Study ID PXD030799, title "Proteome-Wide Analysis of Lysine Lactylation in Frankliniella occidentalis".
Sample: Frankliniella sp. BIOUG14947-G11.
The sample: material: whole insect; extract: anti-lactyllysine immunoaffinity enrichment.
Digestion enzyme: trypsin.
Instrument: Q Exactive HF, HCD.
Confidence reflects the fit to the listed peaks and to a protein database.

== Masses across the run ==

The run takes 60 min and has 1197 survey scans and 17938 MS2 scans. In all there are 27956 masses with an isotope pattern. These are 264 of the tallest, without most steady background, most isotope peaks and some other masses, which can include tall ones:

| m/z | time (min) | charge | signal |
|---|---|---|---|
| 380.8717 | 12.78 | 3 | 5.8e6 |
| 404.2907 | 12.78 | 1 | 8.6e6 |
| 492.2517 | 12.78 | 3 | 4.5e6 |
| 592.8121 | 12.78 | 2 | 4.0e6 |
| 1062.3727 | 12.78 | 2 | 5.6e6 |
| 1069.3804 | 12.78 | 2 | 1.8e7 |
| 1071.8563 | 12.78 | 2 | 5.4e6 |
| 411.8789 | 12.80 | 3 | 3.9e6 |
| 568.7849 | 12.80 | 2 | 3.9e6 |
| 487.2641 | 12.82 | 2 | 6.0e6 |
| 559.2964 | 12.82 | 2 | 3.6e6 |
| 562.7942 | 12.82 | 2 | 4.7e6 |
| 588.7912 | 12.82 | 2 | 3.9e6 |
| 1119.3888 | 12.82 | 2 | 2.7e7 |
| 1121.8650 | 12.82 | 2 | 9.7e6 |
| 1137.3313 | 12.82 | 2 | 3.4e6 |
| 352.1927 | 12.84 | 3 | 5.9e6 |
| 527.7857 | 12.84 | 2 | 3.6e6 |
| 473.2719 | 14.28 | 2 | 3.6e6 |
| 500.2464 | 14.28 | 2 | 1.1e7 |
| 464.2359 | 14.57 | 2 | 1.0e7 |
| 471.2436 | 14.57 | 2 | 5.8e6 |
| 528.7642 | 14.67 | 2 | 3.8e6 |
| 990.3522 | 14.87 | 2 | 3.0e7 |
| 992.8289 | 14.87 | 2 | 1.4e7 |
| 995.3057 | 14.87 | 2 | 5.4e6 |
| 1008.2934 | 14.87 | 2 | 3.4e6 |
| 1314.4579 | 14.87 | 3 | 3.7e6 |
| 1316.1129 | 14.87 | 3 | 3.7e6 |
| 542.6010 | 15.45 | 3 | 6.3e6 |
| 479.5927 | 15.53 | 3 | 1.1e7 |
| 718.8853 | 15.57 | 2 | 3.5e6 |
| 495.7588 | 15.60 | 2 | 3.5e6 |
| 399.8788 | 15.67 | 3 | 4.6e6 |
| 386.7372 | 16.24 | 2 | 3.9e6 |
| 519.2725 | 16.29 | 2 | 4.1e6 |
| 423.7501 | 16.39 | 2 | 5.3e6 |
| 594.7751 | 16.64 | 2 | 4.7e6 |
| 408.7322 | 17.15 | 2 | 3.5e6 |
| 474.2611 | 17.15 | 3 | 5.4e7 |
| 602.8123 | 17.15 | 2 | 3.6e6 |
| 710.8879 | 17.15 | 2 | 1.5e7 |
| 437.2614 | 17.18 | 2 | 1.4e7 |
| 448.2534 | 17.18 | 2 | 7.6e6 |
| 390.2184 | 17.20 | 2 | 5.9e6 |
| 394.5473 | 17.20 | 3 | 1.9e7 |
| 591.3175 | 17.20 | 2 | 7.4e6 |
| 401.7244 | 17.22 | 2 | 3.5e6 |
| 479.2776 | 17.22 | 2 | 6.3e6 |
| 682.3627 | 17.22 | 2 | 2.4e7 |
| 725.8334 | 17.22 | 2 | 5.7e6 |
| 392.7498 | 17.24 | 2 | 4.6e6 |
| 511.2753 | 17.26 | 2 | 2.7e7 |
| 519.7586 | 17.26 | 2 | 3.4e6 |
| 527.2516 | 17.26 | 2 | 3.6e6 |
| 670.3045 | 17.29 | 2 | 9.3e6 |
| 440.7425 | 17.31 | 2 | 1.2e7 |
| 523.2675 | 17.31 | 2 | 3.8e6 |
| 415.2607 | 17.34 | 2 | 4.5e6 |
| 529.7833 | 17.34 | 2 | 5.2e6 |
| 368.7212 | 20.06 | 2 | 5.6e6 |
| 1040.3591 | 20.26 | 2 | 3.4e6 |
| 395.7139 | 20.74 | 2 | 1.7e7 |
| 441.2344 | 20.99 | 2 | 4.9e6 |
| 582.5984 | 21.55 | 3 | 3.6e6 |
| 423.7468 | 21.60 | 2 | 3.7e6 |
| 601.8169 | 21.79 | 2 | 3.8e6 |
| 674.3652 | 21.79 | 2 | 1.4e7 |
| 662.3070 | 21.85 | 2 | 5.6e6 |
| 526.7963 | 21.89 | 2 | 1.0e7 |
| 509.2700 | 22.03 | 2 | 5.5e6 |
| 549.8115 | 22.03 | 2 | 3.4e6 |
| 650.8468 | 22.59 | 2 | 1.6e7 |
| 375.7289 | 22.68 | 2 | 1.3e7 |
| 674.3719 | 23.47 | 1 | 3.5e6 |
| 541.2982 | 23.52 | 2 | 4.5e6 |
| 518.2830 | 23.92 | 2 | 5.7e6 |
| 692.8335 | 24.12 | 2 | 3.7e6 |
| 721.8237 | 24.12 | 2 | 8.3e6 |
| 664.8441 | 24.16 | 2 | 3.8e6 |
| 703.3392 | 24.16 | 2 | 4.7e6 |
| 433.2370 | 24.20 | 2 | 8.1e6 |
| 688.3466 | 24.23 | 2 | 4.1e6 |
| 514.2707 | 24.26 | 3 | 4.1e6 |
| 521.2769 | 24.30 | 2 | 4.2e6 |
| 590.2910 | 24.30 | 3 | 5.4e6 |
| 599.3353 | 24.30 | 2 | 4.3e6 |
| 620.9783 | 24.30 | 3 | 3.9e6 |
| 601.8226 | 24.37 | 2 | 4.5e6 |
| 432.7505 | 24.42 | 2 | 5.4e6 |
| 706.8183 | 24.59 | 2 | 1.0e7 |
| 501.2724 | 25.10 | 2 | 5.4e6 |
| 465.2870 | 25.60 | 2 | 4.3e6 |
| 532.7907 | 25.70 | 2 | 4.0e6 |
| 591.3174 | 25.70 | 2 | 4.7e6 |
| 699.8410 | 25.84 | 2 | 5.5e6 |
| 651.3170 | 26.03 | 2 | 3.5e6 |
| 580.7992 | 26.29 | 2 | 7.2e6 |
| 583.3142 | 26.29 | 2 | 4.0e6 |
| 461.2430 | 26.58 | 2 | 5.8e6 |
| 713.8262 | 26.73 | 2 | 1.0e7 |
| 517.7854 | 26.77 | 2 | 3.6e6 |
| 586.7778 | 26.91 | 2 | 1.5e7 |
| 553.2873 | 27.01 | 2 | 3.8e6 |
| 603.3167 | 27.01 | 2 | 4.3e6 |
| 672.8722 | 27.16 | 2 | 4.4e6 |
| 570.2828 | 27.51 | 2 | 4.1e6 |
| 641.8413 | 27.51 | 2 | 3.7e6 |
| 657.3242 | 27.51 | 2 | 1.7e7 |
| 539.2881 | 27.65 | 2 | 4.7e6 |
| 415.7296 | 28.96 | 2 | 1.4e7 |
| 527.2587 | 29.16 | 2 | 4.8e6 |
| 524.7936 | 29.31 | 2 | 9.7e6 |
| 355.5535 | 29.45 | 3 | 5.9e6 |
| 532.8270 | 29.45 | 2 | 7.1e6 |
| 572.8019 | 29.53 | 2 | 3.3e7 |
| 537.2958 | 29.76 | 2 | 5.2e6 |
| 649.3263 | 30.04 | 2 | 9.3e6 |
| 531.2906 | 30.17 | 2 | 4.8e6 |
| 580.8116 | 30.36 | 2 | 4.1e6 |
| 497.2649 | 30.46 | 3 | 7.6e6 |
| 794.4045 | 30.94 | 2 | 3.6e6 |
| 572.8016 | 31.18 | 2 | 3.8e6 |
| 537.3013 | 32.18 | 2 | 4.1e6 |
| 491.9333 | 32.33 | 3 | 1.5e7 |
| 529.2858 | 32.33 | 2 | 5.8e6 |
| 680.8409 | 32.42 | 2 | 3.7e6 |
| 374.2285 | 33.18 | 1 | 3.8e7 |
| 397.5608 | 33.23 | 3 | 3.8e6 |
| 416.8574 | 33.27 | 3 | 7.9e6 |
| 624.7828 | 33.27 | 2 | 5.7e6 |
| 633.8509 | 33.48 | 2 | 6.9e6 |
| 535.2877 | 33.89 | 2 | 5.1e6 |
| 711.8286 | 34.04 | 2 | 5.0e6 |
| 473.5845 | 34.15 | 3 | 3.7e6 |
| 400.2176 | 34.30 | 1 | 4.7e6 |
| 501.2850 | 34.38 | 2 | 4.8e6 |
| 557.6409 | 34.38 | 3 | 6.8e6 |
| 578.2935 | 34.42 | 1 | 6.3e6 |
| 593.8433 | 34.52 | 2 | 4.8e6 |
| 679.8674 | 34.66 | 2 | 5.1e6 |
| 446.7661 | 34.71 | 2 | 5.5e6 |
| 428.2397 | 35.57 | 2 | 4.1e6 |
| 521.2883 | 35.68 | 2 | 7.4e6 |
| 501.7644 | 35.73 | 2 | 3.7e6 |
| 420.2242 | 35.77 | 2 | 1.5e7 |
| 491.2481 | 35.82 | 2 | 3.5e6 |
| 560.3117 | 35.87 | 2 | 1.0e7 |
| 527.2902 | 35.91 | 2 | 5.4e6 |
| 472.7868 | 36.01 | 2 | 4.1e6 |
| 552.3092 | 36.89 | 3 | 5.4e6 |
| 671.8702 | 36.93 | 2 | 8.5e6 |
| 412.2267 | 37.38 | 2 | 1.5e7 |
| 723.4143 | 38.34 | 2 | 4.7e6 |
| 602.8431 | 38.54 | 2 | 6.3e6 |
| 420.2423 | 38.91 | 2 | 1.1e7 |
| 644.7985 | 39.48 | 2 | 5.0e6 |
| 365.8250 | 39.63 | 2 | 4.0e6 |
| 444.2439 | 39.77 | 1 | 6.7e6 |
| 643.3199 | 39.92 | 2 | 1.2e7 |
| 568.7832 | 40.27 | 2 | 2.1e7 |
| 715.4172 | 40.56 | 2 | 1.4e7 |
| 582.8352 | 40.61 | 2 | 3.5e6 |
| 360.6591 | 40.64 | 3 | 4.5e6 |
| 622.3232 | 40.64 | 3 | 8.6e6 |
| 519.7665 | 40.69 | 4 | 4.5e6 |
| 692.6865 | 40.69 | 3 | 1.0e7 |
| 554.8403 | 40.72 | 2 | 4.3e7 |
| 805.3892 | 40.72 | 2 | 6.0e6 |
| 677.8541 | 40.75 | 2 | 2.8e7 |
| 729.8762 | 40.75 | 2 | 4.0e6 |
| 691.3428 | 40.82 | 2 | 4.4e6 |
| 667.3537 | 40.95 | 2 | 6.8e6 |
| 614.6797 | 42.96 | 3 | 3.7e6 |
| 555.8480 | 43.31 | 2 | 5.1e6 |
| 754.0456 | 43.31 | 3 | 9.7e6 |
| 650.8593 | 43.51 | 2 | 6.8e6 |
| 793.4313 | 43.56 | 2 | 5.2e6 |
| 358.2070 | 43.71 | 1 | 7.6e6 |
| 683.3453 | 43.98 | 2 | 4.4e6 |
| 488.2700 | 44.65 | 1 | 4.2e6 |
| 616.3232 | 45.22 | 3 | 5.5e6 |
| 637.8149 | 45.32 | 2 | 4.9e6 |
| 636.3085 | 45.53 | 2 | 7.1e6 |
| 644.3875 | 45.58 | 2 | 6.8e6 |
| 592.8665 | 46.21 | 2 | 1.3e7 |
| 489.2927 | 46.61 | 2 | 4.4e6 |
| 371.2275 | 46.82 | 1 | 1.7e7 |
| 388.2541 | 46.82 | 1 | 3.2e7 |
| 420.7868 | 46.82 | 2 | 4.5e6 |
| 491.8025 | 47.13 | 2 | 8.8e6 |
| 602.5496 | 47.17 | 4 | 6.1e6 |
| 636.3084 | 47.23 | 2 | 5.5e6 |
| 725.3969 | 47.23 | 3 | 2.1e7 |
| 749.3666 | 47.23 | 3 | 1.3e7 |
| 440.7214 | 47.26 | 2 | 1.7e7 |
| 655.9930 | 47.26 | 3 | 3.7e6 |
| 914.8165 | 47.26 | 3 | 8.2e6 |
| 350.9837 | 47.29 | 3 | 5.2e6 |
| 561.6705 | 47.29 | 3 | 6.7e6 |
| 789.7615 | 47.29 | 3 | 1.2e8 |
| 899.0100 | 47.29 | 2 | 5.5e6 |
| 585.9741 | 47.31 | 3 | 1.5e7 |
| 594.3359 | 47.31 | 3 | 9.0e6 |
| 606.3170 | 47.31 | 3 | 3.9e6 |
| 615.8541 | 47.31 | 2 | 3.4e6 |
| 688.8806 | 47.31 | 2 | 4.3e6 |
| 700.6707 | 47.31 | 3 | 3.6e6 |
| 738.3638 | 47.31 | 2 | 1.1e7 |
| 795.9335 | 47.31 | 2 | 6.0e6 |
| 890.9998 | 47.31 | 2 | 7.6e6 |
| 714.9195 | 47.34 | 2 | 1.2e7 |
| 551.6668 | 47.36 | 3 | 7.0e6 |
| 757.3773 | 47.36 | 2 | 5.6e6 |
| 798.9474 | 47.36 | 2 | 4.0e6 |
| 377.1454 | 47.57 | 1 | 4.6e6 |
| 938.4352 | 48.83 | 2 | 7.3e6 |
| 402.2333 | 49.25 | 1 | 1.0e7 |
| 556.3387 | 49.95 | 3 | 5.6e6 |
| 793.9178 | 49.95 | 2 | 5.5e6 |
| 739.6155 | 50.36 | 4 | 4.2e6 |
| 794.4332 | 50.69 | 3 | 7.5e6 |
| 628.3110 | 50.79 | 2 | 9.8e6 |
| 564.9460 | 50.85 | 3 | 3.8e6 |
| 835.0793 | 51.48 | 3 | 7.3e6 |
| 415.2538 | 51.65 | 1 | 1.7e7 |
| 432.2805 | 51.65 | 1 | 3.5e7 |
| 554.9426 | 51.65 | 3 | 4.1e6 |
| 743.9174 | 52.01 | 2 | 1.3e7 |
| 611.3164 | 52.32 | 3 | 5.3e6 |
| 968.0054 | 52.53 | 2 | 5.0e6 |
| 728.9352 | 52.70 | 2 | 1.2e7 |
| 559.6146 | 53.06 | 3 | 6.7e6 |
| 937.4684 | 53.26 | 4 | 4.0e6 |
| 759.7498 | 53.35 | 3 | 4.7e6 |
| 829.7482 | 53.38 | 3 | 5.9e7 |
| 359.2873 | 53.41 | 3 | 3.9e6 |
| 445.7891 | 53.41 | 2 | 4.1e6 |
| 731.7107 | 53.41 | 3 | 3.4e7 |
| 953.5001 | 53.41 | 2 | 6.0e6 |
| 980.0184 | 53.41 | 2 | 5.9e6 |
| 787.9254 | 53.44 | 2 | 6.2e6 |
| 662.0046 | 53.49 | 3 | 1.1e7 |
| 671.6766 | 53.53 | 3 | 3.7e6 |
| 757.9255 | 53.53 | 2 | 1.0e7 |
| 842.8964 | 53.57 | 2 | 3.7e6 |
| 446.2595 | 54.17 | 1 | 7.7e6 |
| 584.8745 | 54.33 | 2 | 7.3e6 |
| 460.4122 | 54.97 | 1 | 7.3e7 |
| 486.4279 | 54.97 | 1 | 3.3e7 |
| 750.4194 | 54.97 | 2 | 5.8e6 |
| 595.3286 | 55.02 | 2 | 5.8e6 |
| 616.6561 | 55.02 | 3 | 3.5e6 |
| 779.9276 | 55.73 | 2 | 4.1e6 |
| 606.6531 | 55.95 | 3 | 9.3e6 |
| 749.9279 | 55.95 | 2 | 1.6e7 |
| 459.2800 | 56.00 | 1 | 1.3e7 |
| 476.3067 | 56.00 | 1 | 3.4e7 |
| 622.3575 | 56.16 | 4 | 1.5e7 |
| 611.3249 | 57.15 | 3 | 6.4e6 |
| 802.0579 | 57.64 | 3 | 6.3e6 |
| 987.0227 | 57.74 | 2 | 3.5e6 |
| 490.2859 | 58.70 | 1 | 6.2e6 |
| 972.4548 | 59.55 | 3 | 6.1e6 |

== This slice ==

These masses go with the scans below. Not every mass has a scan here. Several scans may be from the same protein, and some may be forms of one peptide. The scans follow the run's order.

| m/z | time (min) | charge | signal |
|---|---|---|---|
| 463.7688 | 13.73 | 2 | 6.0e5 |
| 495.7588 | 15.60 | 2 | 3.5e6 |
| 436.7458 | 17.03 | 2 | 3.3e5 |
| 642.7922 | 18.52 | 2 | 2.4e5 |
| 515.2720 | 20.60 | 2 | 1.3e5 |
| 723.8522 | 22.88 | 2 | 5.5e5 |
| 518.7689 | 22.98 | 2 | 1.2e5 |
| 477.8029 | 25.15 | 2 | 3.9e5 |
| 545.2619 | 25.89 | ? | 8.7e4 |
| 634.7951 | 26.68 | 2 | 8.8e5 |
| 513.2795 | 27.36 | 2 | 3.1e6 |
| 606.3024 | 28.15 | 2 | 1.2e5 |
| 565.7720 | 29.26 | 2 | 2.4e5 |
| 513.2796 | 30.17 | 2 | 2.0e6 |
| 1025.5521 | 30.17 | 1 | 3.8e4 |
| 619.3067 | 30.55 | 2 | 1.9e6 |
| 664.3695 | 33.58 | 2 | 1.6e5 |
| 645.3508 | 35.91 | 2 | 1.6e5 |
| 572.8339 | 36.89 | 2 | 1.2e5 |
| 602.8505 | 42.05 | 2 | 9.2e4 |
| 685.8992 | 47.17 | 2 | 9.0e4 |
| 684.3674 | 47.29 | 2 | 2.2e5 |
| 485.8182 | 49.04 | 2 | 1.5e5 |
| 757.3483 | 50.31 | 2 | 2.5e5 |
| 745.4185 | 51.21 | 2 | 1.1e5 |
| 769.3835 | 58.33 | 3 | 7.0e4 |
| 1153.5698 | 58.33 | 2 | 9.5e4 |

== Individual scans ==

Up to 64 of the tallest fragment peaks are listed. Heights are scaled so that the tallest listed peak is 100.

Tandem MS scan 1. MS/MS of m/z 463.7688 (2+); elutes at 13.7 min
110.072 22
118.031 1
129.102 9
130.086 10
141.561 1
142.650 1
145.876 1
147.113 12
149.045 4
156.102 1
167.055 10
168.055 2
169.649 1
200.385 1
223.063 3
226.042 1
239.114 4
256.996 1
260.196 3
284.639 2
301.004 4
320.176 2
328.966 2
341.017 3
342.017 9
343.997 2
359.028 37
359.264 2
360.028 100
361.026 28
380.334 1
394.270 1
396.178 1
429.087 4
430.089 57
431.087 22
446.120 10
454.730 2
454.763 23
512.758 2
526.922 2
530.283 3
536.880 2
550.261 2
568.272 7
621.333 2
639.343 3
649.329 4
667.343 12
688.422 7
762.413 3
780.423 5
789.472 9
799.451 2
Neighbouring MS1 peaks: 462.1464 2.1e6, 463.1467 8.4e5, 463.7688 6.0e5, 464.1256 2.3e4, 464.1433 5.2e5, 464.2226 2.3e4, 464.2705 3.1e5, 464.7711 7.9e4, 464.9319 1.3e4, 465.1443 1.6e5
Top hit: HTK[Lactyl]EVLK
Confidence: good
Source protein: Cytochrome c oxidase subunit 3 (COX3, A0A0D3M0A6, Frankliniella occidentalis)
Matched peaks: {"y1": 147.11, "y2": 260.20, "y3": 359.26, "y5": 688.42, "y6": 789.47, "b2": 239.11, "b4": 568.27, "b4(2+)": 284.64, "b5": 667.34, "b6": 780.42, "y1-18": 129.10, "y1-17": 130.09, "b4-18": 550.26, "b5-18": 649.33, "b6-18": 762.41, "a5": 639.34, "prec-18(2+)": 454.76, "TK[Lactyl]EV internal": 530.28, "immonium H": 110.07}

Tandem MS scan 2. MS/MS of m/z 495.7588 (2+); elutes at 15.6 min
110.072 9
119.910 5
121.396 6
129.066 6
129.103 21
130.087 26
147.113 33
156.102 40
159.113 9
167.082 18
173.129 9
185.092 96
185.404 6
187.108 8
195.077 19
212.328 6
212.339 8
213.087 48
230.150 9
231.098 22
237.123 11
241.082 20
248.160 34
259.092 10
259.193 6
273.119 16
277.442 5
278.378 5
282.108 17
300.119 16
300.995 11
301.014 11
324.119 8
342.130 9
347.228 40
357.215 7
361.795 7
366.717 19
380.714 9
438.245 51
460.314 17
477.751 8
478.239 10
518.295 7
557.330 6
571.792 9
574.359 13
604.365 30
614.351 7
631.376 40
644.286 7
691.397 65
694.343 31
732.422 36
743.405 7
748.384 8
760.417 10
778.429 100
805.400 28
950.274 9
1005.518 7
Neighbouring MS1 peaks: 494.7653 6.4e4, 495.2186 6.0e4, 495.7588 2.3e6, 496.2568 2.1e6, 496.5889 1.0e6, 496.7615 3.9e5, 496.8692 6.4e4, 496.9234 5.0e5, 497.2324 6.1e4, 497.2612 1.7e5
Top hit: DPSSGK[Lactyl]VTK
Confidence: fair
Source protein: Elongation factor 1-alpha (LOC113215584, A0A6J1TCL7, Frankliniella occidentalis), if the peptide is right
Matched peaks: {"y1": 147.11, "y2": 248.16, "y3": 347.23, "y5": 604.37, "y6": 691.40, "y7": 778.43, "y8(2+)": 438.25, "b2": 213.09, "b3": 300.12, "b6": 644.29, "y1-18": 129.10, "y1-17": 130.09, "y2-18": 230.15, "y7-18": 760.42, "y7-18(2+)": 380.71, "b2-18": 195.08, "b3-18": 282.11, "a2": 185.09, "GK[Lactyl]V internal": 357.22}

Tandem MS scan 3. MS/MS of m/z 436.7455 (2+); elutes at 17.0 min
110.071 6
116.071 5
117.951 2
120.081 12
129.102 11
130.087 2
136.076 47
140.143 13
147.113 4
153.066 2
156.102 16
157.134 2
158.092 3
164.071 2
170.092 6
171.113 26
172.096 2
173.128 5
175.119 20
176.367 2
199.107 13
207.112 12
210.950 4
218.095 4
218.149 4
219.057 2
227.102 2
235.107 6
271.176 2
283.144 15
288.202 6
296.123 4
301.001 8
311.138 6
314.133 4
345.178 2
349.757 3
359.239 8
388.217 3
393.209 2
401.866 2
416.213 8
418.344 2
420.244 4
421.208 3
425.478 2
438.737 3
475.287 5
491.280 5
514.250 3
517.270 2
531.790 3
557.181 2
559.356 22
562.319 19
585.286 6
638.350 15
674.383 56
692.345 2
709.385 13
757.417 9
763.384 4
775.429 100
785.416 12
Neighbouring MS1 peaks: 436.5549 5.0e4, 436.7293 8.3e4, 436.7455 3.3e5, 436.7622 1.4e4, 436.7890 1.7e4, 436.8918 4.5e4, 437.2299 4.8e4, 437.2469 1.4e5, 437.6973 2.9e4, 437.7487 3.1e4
Top hit: PTDK[Lactyl]ALR
Confidence: good
Source protein: Elongation factor 1-alpha (LOC113215584, A0A6J1TCL7, Frankliniella occidentalis)
Matched peaks: {"y1": 175.12, "y2": 288.20, "y3": 359.24, "y4": 559.36, "y5": 674.38, "y6": 775.43, "y6(2+)": 388.22, "b2": 199.11, "b3": 314.13, "b4": 514.25, "b5": 585.29, "y1-17": 158.09, "y2-17": 271.18, "y6-18": 757.42, "b3-18": 296.12, "a2": 171.11}

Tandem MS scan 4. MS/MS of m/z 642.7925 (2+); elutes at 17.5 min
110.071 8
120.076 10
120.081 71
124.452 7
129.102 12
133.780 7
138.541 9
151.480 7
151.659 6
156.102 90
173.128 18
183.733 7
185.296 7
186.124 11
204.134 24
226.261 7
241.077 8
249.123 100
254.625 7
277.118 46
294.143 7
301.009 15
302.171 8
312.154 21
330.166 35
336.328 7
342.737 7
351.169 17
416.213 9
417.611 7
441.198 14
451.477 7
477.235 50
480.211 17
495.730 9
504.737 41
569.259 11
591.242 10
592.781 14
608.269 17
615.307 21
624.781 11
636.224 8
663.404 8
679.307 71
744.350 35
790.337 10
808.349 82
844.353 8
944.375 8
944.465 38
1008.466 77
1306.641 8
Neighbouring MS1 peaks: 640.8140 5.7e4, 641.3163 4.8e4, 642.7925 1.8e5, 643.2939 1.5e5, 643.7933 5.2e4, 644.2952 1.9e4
Top hit: FEK[Lactyl]EAQEM[Oxidation]GK
Confidence: good
Source protein: Elongation factor 1-alpha (LOC113215584, A0A6J1TCL7, Frankliniella occidentalis)
Matched peaks: {"y2": 204.13, "y3": 351.17, "y4": 480.21, "y5": 608.27, "y6": 679.31, "y7": 808.35, "y8": 1008.47, "y8(2+)": 504.74, "y9(2+)": 569.26, "b2": 277.12, "b3": 477.24, "y1-18": 129.10, "y2-18": 186.12, "y4-64": 416.21, "y5-17": 591.24, "y6-64": 615.31, "y7-64": 744.35, "y7-18": 790.34, "y8-64": 944.47, "y8-18(2+)": 495.73, "a2": 249.12, "EK[Lactyl]-28 internal": 302.17, "EK[Lactyl]-18 internal": 312.15, "EK[Lactyl] internal": 330.17, "immonium F": 120.08}

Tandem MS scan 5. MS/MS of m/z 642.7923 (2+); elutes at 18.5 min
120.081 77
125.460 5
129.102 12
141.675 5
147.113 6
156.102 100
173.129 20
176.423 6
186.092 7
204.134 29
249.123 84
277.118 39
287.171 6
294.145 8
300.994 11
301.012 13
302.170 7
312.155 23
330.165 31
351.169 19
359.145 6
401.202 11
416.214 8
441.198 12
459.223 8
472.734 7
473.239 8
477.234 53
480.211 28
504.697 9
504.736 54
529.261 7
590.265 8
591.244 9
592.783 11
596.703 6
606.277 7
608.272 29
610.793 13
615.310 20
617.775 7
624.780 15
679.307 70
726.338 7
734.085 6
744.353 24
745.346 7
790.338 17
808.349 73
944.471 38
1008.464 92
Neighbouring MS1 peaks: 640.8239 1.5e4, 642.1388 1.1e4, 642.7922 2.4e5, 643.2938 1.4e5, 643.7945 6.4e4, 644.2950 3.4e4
Same precursor as scan 4. Shared peaks include that scan's y2, y3, y4, y5, y6, y7, y8 and y8(2+).
Top hit: FEK[Lactyl]EAQEM[Oxidation]GK
Confidence: good
Source protein: Elongation factor 1-alpha (LOC113215584, A0A6J1TCL7, Frankliniella occidentalis)
Matched peaks: {"y1": 147.11, "y2": 204.13, "y3": 351.17, "y4": 480.21, "y5": 608.27, "y6": 679.31, "y7": 808.35, "y8": 1008.46, "y8(2+)": 504.74, "b2": 277.12, "b3": 477.23, "b4": 606.28, "y1-18": 129.10, "y3-64": 287.17, "y4-64": 416.21, "y5-18": 590.27, "y5-17": 591.24, "y6-64": 615.31, "y7-64": 744.35, "y7-18": 790.34, "y8-64": 944.47, "y8-64(2+)": 472.73, "b3-18": 459.22, "a2": 249.12, "prec-64(2+)": 610.79, "EK[Lactyl]-28 internal": 302.17, "EK[Lactyl]-18 internal": 312.16, "EK[Lactyl] internal": 330.17, "K[Lactyl]EA internal": 401.20, "K[Lactyl]EAQ internal": 529.26, "immonium F": 120.08, "y8-64(2+) iso1": 473.24}

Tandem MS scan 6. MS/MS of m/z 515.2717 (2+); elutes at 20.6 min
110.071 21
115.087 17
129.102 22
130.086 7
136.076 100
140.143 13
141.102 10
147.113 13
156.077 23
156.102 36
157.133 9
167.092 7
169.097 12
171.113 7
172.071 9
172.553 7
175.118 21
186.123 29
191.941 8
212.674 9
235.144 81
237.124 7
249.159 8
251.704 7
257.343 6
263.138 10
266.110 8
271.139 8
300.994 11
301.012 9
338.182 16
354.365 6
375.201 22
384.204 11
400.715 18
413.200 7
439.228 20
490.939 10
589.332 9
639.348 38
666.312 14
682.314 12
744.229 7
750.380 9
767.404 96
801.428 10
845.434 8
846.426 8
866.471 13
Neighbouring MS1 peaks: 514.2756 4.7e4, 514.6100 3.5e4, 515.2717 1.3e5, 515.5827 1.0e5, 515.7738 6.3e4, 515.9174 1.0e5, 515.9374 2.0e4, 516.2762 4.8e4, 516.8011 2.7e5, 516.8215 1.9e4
Top hit: YVQK[Lactyl]TYR
Confidence: good
Source protein: Rho GDP-dissociation inhibitor 3 (LOC113206927, A0A6J1SCT9, Frankliniella occidentalis)
Matched peaks: {"y1": 175.12, "y2": 338.18, "y3": 439.23, "y4": 639.35, "y5": 767.40, "y5(2+)": 384.20, "y6": 866.47, "b2": 263.14, "y5-17": 750.38, "y5-18(2+)": 375.20, "a2": 235.14, "immonium Y": 136.08}

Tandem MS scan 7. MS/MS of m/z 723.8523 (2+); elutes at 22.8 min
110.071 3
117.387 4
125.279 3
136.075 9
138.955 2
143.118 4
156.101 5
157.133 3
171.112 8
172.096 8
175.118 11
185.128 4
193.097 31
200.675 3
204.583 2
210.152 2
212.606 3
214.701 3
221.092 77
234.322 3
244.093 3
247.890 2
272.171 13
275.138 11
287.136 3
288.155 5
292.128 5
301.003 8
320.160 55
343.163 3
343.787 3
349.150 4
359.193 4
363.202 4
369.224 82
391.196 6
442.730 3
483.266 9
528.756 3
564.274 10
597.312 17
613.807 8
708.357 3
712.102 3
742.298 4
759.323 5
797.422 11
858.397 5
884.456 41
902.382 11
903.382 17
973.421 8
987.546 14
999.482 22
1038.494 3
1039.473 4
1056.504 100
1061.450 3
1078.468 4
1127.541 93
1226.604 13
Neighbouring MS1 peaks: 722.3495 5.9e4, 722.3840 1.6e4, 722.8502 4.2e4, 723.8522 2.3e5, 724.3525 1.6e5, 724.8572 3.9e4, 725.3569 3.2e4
Top hit: GYVAGDSK[Lactyl]NNPPR
Confidence: good
Source protein: a variant or close relative of Elongation factor 1-alpha (LOC113215584, A0A6J1TCL7, Frankliniella occidentalis)
Matched peaks: {"y1": 175.12, "y2": 272.17, "y3": 369.22, "y4": 483.27, "y5": 597.31, "y6": 797.42, "y7": 884.46, "y7(2+)": 442.73, "y8": 999.48, "y9": 1056.50, "y9(2+)": 528.76, "y10": 1127.54, "y10(2+)": 564.27, "y11": 1226.60, "y11(2+)": 613.81, "b2": 221.09, "b3": 320.16, "b4": 391.20, "b10": 1078.47, "y9-18": 1038.49, "y9-17": 1039.47, "b10-17": 1061.45, "a2": 193.10, "a4": 363.20, "VA-28 internal": 143.12, "VA internal": 171.11, "AGD internal": 244.09, "SK[Lactyl] internal": 288.16, "VAGD internal": 343.16, "immonium Y": 136.08}

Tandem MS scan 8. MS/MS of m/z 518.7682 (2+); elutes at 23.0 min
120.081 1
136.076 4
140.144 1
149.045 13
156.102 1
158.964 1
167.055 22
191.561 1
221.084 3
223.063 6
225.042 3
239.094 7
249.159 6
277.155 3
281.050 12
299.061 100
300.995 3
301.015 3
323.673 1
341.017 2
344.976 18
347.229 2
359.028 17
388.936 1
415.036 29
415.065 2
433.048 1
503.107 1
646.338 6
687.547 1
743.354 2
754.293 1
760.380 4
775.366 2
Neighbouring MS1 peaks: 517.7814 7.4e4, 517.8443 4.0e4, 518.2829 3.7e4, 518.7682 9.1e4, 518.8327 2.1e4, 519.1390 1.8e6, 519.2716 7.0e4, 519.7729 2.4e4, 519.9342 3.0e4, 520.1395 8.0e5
Top hit: LYNPSDK[Lactyl]K
Confidence: speculative
Runners-up: LYNPSDKK[Lactyl] - speculative
Localization is not certain.
Source protein: Vesicle-associated membrane protein-associated protein B/C (LOC113210399, A0A6J1SS93, Frankliniella occidentalis), if the peptide is right
Matched peaks (top candidate): {"y2": 347.23, "y5": 646.34, "y5(2+)": 323.67, "y6": 760.38, "b2": 277.16, "y6-17": 743.35, "a2": 249.16, "immonium Y": 136.08}

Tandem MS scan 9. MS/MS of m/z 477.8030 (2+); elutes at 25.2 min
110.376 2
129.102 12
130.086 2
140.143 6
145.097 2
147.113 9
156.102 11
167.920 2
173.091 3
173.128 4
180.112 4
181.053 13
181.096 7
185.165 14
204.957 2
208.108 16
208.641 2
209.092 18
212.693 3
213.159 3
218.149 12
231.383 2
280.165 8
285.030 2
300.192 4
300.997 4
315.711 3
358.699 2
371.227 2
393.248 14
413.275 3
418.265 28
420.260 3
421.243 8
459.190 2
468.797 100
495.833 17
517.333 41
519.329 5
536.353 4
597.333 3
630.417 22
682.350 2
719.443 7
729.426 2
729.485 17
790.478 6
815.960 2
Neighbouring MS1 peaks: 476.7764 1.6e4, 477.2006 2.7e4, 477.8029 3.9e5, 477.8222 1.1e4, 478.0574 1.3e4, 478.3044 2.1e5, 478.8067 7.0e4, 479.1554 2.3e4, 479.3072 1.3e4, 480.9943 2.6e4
Top hit: QPVIVK[Lactyl]AK
Confidence: good
Source protein: Large ribosomal subunit protein uL15 (LOC113203542, A0A6J1RYQ3, Frankliniella occidentalis)
Matched peaks: {"y1": 147.11, "y2": 218.15, "y3": 418.27, "y4": 517.33, "y5": 630.42, "y5(2+)": 315.71, "y6": 729.49, "y1-18": 129.10, "y1-17": 130.09, "b2-18": 208.11, "b2-17": 209.09, "b4-18": 420.26, "b4-17": 421.24, "b5-18": 519.33, "b6-18": 719.44, "b7-18": 790.48, "prec-18(2+)": 468.80, "VI-28 internal": 185.17, "VI internal": 213.16, "VK[Lactyl] internal": 300.19, "VK[Lactyl]A internal": 371.23, "IVK[Lactyl] internal": 413.28}

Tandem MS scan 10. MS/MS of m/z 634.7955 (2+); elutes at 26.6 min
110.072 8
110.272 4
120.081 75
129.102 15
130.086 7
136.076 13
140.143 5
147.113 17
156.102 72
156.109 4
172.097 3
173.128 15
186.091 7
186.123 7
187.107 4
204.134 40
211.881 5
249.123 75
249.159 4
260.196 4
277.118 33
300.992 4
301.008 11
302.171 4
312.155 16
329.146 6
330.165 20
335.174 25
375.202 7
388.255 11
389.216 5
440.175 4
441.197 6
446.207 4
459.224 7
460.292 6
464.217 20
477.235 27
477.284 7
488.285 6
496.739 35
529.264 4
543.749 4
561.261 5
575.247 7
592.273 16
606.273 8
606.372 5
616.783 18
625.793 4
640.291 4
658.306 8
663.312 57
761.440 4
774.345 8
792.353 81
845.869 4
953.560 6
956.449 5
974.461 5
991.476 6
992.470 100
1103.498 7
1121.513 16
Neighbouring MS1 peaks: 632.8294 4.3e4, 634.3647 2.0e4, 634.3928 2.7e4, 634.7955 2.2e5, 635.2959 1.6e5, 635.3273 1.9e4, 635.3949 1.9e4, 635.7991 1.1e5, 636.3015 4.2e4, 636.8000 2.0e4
Relative to scan 5, the neutral mass is about 15.99 Da lighter. Shared peaks include that scan's b2, b3, b4, y1 and y2. Moved by the same mass: that scan's y3 to 335.17, y4 to 464.22, y5 to 592.27, y6 to 663.31, y7 to 792.35.
Top hit: FEK[Lactyl]EAQEMGK
Confidence: good
Source protein: Elongation factor 1-alpha (LOC113215584, A0A6J1TCL7, Frankliniella occidentalis)
Matched peaks: {"y1": 147.11, "y2": 204.13, "y3": 335.17, "y4": 464.22, "y5": 592.27, "y6": 663.31, "y7": 792.35, "y8": 992.47, "y8(2+)": 496.74, "y9": 1121.51, "y9(2+)": 561.26, "b2": 277.12, "b3": 477.24, "b4": 606.27, "y1-18": 129.10, "y1-17": 130.09, "y2-18": 186.12, "y2-17": 187.11, "y4-18": 446.21, "y5-17": 575.25, "y7-18": 774.35, "y8-18": 974.46, "y9-18": 1103.50, "b3-18": 459.22, "a2": 249.12, "prec-18(2+)": 625.79, "EK[Lactyl]-28 internal": 302.17, "EK[Lactyl]-18 internal": 312.16, "EAQ internal": 329.15, "EK[Lactyl] internal": 330.17, "K[Lactyl]EAQ internal": 529.26, "immonium F": 120.08}

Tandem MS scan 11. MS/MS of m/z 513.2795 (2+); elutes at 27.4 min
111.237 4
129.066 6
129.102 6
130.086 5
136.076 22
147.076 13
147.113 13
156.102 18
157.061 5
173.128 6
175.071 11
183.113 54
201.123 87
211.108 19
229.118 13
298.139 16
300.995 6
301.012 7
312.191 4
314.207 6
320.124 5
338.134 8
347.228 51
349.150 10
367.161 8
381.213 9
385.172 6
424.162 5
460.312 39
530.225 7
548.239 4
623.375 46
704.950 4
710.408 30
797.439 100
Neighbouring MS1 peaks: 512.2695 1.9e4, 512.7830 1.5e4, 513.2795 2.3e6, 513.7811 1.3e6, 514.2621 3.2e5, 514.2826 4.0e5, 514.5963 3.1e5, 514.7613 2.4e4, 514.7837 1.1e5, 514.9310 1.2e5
Top hit: EVSSYIK[Lactyl]K
Confidence: good
Source protein: Elongation factor 1-alpha (LOC113215584, A0A6J1TCL7, Frankliniella occidentalis)
Matched peaks: {"y1": 147.11, "y2": 347.23, "y3": 460.31, "y4": 623.38, "y4(2+)": 312.19, "y5": 710.41, "y6": 797.44, "b2": 229.12, "y1-18": 129.10, "y1-17": 130.09, "b2-18": 211.11, "b3-18": 298.14, "b4-18": 385.17, "b5-18": 548.24, "a2": 201.12, "SS-28 internal": 147.08, "SS-18 internal": 157.06, "SS internal": 175.07, "IK[Lactyl] internal": 314.21, "SSY-18 internal": 320.12, "SSY internal": 338.13, "immonium Y": 136.08}

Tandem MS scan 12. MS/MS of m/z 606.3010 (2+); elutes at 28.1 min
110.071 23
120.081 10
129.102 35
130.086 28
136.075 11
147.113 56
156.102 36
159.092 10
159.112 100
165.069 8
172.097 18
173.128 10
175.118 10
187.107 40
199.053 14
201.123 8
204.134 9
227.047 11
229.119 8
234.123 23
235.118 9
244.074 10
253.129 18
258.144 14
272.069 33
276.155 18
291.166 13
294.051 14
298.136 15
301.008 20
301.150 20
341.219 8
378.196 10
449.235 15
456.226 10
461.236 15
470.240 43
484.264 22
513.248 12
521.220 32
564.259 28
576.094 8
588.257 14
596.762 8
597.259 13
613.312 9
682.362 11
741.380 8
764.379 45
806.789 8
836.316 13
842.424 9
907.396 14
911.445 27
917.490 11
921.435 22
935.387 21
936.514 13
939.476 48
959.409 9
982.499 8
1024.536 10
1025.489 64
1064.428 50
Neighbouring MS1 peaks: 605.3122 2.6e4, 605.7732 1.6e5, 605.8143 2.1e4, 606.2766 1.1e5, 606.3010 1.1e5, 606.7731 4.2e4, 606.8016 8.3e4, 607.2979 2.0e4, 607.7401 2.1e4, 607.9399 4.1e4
Top hit: SVNFK[Lactyl]DASSGK
Confidence: good
Source protein: a variant or close relative of Elongation factor 1-alpha (LOC113215584, A0A6J1TCL7, Frankliniella occidentalis)
Matched peaks: {"y1": 147.11, "y2": 204.13, "y3": 291.17, "y4": 378.20, "y5": 449.24, "y6": 564.26, "y7": 764.38, "y8": 911.45, "y8(2+)": 456.23, "y9": 1025.49, "y9(2+)": 513.25, "b2": 187.11, "b3": 301.15, "b8": 921.44, "y1-18": 129.10, "y1-17": 130.09, "a2": 159.11, "immonium F": 120.08}

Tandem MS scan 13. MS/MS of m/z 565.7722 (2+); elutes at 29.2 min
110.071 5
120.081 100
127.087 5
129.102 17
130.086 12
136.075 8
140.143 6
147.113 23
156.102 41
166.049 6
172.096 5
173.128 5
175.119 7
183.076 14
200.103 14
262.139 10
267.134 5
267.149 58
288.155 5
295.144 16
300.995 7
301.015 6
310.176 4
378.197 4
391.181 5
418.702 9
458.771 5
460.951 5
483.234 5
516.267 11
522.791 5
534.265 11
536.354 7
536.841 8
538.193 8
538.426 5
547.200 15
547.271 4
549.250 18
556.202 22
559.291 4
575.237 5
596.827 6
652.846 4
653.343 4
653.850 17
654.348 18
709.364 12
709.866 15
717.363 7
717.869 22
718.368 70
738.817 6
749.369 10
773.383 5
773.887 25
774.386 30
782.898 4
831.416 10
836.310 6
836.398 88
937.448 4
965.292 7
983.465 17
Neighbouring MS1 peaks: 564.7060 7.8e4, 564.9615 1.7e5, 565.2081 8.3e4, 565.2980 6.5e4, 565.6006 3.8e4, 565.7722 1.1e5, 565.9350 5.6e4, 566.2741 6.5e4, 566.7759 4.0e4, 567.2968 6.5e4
Top hit: FFSK[Lactyl]SAEDK
Confidence: good
Source protein: Large ribosomal subunit protein uL15 (LOC113203542, A0A6J1RYQ3, Frankliniella occidentalis)
Matched peaks: {"y1": 147.11, "y2": 262.14, "y3": 391.18, "y5": 549.25, "y6": 749.37, "y7": 836.40, "y7(2+)": 418.70, "y8": 983.47, "b2": 295.14, "y1-18": 129.10, "y1-17": 130.09, "y8-18(2+)": 483.23, "a2": 267.15, "SK[Lactyl] internal": 288.16, "immonium F": 120.08}

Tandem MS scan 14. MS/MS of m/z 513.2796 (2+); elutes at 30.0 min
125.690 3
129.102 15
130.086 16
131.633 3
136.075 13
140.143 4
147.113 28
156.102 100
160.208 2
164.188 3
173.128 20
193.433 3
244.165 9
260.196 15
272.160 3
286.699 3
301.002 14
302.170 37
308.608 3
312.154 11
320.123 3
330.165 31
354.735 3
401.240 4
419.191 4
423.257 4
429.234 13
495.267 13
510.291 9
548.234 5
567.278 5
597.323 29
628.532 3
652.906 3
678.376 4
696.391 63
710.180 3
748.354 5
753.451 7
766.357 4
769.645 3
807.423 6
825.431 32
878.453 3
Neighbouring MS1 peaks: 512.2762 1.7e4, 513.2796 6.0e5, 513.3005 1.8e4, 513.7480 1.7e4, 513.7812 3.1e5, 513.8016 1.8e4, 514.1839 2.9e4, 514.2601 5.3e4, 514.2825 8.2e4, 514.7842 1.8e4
Top hit: K[Lactyl]EVSSYIK
Confidence: good
Source protein: Elongation factor 1-alpha (LOC113215584, A0A6J1TCL7, Frankliniella occidentalis)
Matched peaks: {"y1": 147.11, "y2": 260.20, "y3": 423.26, "y4": 510.29, "y5": 597.32, "y6": 696.39, "y7": 825.43, "b2": 330.17, "b3": 429.23, "b6": 766.36, "y1-18": 129.10, "y1-17": 130.09, "y6-18": 678.38, "y7-18": 807.42, "b2-18": 312.15, "b6-18": 748.35, "a1": 173.13, "a2": 302.17, "a3": 401.24, "immonium Y": 136.08}

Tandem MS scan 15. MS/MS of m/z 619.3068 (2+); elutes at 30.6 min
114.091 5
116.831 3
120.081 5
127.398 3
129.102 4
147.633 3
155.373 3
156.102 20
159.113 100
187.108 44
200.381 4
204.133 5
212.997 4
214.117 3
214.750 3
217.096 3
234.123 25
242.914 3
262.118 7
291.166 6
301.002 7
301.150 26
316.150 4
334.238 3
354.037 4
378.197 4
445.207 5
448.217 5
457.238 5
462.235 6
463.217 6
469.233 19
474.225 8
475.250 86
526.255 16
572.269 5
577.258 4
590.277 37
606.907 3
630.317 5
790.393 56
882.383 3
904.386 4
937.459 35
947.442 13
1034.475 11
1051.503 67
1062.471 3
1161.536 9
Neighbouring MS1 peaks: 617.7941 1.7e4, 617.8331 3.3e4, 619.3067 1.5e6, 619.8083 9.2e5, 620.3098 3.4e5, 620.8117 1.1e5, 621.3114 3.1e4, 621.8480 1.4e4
Top hit: SVNFK[Lactyl]DPSSGK
Confidence: good
Source protein: Elongation factor 1-alpha (LOC113215584, A0A6J1TCL7, Frankliniella occidentalis)
Matched peaks: {"y2": 204.13, "y3": 291.17, "y4": 378.20, "y5": 475.25, "y6": 590.28, "y7": 790.39, "y8": 937.46, "y8(2+)": 469.23, "y9": 1051.50, "y9(2+)": 526.26, "b2": 187.11, "b3": 301.15, "b4": 448.22, "b8": 947.44, "b8(2+)": 474.23, "b9": 1034.48, "y1-18": 129.10, "y5-18": 457.24, "y6-18": 572.27, "b5-18": 630.32, "a2": 159.11, "VN internal": 214.12, "NF-28 internal": 234.12, "NF internal": 262.12, "K[Lactyl]D internal": 316.15, "NFK[Lactyl] internal": 462.24, "FK[Lactyl]D internal": 463.22, "NFK[Lactyl]D internal": 577.26, "immonium F": 120.08}

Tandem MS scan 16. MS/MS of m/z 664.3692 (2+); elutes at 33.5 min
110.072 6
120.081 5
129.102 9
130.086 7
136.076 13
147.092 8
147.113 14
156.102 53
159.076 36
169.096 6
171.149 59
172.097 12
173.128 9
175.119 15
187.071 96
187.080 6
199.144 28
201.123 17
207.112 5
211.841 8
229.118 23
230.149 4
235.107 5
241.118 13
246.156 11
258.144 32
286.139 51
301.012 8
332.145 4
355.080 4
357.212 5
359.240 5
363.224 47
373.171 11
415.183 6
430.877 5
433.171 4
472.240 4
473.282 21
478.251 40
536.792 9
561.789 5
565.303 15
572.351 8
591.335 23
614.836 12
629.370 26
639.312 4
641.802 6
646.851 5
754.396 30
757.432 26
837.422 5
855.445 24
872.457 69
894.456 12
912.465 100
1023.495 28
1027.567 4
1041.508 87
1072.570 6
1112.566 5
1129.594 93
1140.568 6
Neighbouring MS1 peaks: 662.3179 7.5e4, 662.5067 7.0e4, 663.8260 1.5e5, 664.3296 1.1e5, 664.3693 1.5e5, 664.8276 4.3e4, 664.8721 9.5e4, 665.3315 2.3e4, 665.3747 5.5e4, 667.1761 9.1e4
Top hit: VVGK[Lactyl]DQGVNLAR
Confidence: good
Source protein: small monomeric GTPase (LOC113206094, A0A6J1SGT6, Frankliniella occidentalis)
Matched peaks: {"y1": 175.12, "y2": 246.16, "y3": 359.24, "y4": 473.28, "y5": 572.35, "y6": 629.37, "y7": 757.43, "y8": 872.46, "y9": 1072.57, "y9(2+)": 536.79, "y10": 1129.59, "y10(2+)": 565.30, "y11(2+)": 614.84, "b2": 199.14, "y10-17": 1112.57, "a2": 171.15, "VGK[Lactyl] internal": 357.21, "GK[Lactyl]D internal": 373.17, "VGK[Lactyl]D internal": 472.24}

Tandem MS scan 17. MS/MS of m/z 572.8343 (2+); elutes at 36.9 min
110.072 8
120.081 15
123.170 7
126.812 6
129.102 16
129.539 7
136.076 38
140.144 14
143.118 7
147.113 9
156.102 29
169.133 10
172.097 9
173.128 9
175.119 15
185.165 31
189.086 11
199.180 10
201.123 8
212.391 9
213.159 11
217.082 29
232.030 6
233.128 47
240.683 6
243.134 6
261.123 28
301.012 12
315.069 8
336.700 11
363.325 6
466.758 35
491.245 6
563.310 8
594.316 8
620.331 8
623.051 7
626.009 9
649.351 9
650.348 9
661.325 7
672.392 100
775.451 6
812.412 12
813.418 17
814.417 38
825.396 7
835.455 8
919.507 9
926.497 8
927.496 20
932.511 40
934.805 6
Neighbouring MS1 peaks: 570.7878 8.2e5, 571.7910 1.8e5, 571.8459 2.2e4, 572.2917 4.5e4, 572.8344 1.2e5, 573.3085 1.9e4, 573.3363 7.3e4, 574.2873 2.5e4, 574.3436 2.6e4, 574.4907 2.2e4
Top hit: IVPYPVEK[Lactyl]K
Confidence: good
Source protein: Zinc finger protein 512B (KUF71_007111, A0AAE1LGX8, Frankliniella fusca)
Matched peaks: {"y1": 147.11, "y5": 672.39, "y5(2+)": 336.70, "y6": 835.46, "y7": 932.51, "y7(2+)": 466.76, "b2": 213.16, "y1-18": 129.10, "a2": 185.17, "immonium Y": 136.08}

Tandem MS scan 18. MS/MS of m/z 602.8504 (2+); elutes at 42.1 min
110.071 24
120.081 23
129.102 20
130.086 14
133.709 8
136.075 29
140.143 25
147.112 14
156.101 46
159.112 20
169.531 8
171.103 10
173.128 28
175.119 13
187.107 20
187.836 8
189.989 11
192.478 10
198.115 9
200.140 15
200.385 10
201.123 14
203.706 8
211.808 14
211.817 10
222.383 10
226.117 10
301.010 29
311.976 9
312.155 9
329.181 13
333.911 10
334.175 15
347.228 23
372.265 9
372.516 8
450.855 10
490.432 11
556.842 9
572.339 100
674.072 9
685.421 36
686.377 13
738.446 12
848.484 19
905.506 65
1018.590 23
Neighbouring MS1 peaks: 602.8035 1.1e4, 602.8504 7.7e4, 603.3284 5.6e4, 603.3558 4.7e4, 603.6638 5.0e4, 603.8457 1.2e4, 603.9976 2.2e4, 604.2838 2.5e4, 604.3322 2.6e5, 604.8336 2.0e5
Top hit: VSIGYLPQK[Lactyl]K
Confidence: good
Source protein: GTP cyclohydrolase 1 (LOC113216440, A0A9C6X943, Frankliniella occidentalis)
Matched peaks: {"y1": 147.11, "y2": 347.23, "y4": 572.34, "y5": 685.42, "y6": 848.48, "y7": 905.51, "y8": 1018.59, "b2": 187.11, "y1-18": 129.10, "y1-17": 130.09, "a2": 159.11, "SI-28 internal": 173.13, "SI internal": 201.12, "PQ internal": 226.12, "QK[Lactyl] internal": 329.18, "IGY internal": 334.18, "immonium Y": 136.08}

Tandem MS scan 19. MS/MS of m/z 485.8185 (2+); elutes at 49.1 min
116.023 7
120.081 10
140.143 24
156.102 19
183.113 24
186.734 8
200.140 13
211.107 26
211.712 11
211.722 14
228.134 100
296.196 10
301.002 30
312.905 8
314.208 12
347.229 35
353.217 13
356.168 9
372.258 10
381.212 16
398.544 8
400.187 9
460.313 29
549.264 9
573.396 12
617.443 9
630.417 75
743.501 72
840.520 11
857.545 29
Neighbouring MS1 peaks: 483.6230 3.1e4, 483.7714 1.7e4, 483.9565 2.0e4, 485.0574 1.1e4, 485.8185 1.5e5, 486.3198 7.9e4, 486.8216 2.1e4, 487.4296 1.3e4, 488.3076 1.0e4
Top hit: LNLGLLKK[Lactyl]
Confidence: tentative
Runners-up: LNLGLLK[Lactyl]K - speculative
Localization is not certain.
Source protein: Alpha-tocopherol transfer protein-like isoform X1 (LOC113217891, A0A9C6X5Q8, Frankliniella occidentalis)
Matched peaks (top candidate): {"y2": 347.23, "y3": 460.31, "y4": 573.40, "y5": 630.42, "y6": 743.50, "y6(2+)": 372.26, "y7": 857.55, "b2": 228.13, "y7-17": 840.52, "b2-17": 211.11, "b4-17": 381.21, "a2": 200.14}

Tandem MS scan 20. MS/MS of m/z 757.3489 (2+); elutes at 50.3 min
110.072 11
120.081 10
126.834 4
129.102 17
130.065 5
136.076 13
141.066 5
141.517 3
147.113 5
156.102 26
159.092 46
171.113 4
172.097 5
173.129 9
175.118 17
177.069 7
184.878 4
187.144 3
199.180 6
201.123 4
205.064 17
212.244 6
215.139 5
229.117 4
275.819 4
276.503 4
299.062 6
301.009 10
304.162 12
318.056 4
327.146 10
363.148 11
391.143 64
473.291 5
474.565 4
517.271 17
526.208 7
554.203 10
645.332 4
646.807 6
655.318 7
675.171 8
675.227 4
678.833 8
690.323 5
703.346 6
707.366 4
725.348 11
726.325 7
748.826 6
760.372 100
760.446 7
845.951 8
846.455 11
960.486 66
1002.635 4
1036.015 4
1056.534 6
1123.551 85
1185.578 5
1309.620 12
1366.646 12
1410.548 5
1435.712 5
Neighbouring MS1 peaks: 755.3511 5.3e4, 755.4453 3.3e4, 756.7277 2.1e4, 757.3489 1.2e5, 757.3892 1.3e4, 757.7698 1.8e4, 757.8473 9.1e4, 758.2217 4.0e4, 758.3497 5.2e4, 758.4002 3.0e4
Top hit: M[Oxidation]GWYK[Lactyl]GWNVER
Confidence: good
Source protein: Elongation factor 1-alpha (LOC113215584, A0A6J1TCL7, Frankliniella occidentalis)
Matched peaks: {"y1": 175.12, "y2": 304.16, "y4": 517.27, "y5": 703.35, "y6": 760.37, "y7": 960.49, "y8": 1123.55, "y9": 1309.62, "y9(2+)": 655.32, "y10": 1366.65, "b2": 205.06, "b3": 391.14, "b4": 554.20, "y9-17(2+)": 646.81, "b2-64": 141.07, "b3-64": 327.15, "b5-64": 690.32, "a2": 177.07, "a3": 363.15, "a4": 526.21, "prec-64(2+)": 725.35, "prec-17(2+)": 748.83, "VE-28 internal": 201.12, "VE internal": 229.12, "immonium Y": 136.08, "immonium W": 159.09}

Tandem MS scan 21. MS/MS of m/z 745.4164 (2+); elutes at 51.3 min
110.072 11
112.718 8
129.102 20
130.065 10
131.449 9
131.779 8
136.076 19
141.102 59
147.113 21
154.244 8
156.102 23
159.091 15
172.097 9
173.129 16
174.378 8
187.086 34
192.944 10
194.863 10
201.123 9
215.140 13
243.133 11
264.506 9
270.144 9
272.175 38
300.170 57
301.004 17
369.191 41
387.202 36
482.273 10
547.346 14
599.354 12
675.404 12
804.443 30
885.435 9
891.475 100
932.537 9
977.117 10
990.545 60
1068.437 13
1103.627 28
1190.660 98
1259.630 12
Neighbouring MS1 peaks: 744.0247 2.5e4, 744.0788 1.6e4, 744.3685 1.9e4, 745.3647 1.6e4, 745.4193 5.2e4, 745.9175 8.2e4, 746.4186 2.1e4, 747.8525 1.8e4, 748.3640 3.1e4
Top hit: LWSLVSEQTK[Lactyl]VK
Confidence: good
Source protein: Large ribosomal subunit protein uL15 (LOC113203542, A0A6J1RYQ3, Frankliniella occidentalis)
Matched peaks: {"y1": 147.11, "y4": 547.35, "y5": 675.40, "y6": 804.44, "y7": 891.48, "y8": 990.55, "y9": 1103.63, "y10": 1190.66, "b2": 300.17, "b3": 387.20, "b5": 599.35, "y1-18": 129.10, "b3-18": 369.19, "b4-18": 482.27, "a2": 272.18, "SL-28 internal": 173.13, "SL internal": 201.12, "immonium W": 159.09}

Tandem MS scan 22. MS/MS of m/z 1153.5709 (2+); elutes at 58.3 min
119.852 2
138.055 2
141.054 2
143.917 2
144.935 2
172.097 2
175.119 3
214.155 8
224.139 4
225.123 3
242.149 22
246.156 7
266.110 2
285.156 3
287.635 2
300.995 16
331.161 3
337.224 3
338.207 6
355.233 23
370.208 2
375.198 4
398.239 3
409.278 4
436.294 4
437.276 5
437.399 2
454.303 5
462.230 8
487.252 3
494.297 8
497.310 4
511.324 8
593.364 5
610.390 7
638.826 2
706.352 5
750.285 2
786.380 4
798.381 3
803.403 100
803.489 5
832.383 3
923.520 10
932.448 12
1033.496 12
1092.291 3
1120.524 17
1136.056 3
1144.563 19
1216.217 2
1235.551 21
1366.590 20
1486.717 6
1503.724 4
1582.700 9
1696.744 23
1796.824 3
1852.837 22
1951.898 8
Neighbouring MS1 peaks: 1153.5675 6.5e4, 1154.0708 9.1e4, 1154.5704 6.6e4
Top hit: QLIVGVNK[Lactyl]M[Oxidation]DSTEPPFSEAR
Confidence: good
Source protein: Elongation factor 1-alpha (LOC113215584, A0A6J1TCL7, Frankliniella occidentalis)
Matched peaks: {"y1": 175.12, "y2": 246.16, "y3": 375.20, "y4": 462.23, "y6": 706.35, "y7": 803.40, "y8": 932.45, "y9": 1033.50, "y10": 1120.52, "y11": 1235.55, "y13": 1582.70, "y14": 1696.74, "y16": 1852.84, "y17": 1951.90, "b2": 242.15, "b3": 355.23, "b4": 454.30, "b5": 511.32, "b6": 610.39, "b13": 1503.72, "y7-17": 786.38, "b2-18": 224.14, "b2-17": 225.12, "b3-18": 337.22, "b3-17": 338.21, "b4-18": 436.29, "b4-17": 437.28, "b5-17": 494.30, "b6-17": 593.36, "b13-17": 1486.72, "a2": 214.16, "prec-18(2+)": 1144.56, "VGVN internal": 370.21}

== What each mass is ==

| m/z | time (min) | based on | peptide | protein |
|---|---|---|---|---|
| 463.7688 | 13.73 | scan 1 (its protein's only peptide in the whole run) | HTK[Lactyl]EVLK | COX3 (rests on one peptide) |
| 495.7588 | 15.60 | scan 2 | DPSSGK[Lactyl]VTK (uncertain) | Elongation factor 1-alpha (A0A6J1TCL7), if the peptide is right |
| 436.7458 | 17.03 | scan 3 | PTDK[Lactyl]ALR | Elongation factor 1-alpha (A0A6J1TCL7) |
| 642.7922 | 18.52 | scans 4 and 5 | FEK[Lactyl]EAQEM[Oxidation]GK | Elongation factor 1-alpha (A0A6J1TCL7) |
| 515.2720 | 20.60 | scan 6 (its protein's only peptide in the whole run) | YVQK[Lactyl]TYR | Rho GDP-dissociation inhibitor 3 (A0A6J1SCT9) (rests on one peptide) |
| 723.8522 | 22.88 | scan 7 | GYVAGDSK[Lactyl]NNPPR | a variant or close relative of Elongation factor 1-alpha (A0A6J1TCL7) |
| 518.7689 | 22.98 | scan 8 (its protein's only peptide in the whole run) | LYNPSDK[Lactyl]K (only a guess) | Vesicle-associated membrane protein-associated protein B/C (A0A6J1SS93), if the peptide is right (rests on one peptide) |
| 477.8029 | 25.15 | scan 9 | QPVIVK[Lactyl]AK | Large ribosomal subunit protein uL15 (A0A6J1RYQ3) |
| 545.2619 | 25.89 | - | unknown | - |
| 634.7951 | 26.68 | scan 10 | FEK[Lactyl]EAQEMGK | Elongation factor 1-alpha (A0A6J1TCL7) |
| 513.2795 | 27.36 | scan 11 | EVSSYIK[Lactyl]K | Elongation factor 1-alpha (A0A6J1TCL7) |
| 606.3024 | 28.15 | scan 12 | SVNFK[Lactyl]DASSGK | a variant or close relative of Elongation factor 1-alpha (A0A6J1TCL7) |
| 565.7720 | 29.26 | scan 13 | FFSK[Lactyl]SAEDK | Large ribosomal subunit protein uL15 (A0A6J1RYQ3) |
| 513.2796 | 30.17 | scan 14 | K[Lactyl]EVSSYIK | Elongation factor 1-alpha (A0A6J1TCL7) |
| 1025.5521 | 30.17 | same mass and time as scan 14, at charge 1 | K[Lactyl]EVSSYIK | Elongation factor 1-alpha (A0A6J1TCL7) |
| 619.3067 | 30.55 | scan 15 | SVNFK[Lactyl]DPSSGK | Elongation factor 1-alpha (A0A6J1TCL7) |
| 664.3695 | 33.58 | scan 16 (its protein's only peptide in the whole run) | VVGK[Lactyl]DQGVNLAR | small monomeric GTPase (A0A6J1SGT6) (rests on one peptide) |
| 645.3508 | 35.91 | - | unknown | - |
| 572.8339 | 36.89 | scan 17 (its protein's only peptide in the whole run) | IVPYPVEK[Lactyl]K | Zinc finger protein 512B (A0AAE1LGX8) (rests on one peptide) |
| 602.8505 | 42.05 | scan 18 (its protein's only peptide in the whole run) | VSIGYLPQK[Lactyl]K | GTP cyclohydrolase 1 (A0A9C6X943) (rests on one peptide) |
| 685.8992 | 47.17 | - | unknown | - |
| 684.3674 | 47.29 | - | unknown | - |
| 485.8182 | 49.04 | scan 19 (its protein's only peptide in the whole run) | LNLGLLKK[Lactyl] (site uncertain) | Alpha-tocopherol transfer protein-like isoform X1 (A0A9C6X5Q8) (rests on one peptide) |
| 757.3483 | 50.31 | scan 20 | M[Oxidation]GWYK[Lactyl]GWNVER | Elongation factor 1-alpha (A0A6J1TCL7) |
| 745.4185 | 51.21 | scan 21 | LWSLVSEQTK[Lactyl]VK | Large ribosomal subunit protein uL15 (A0A6J1RYQ3) |
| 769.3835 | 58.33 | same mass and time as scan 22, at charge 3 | QLIVGVNK[Lactyl]M[Oxidation]DSTEPPFSEAR | Elongation factor 1-alpha (A0A6J1TCL7) |
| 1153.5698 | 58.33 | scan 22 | QLIVGVNK[Lactyl]M[Oxidation]DSTEPPFSEAR | Elongation factor 1-alpha (A0A6J1TCL7) |

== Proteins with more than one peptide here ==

- Scans 3, 4, 5, 7, 10, 11, 12, 14, 15, 20 and 22: 9 peptides of Elongation factor 1-alpha (LOC113215584, A0A6J1TCL7, Frankliniella occidentalis) or of its close relatives. Scan 2 may belong here too.
- Scans 9, 13 and 21: 3 peptides of Large ribosomal subunit protein uL15 (LOC113203542, A0A6J1RYQ3, Frankliniella occidentalis). These scans cover residues 78-89 and 119-135 of its 147 residues.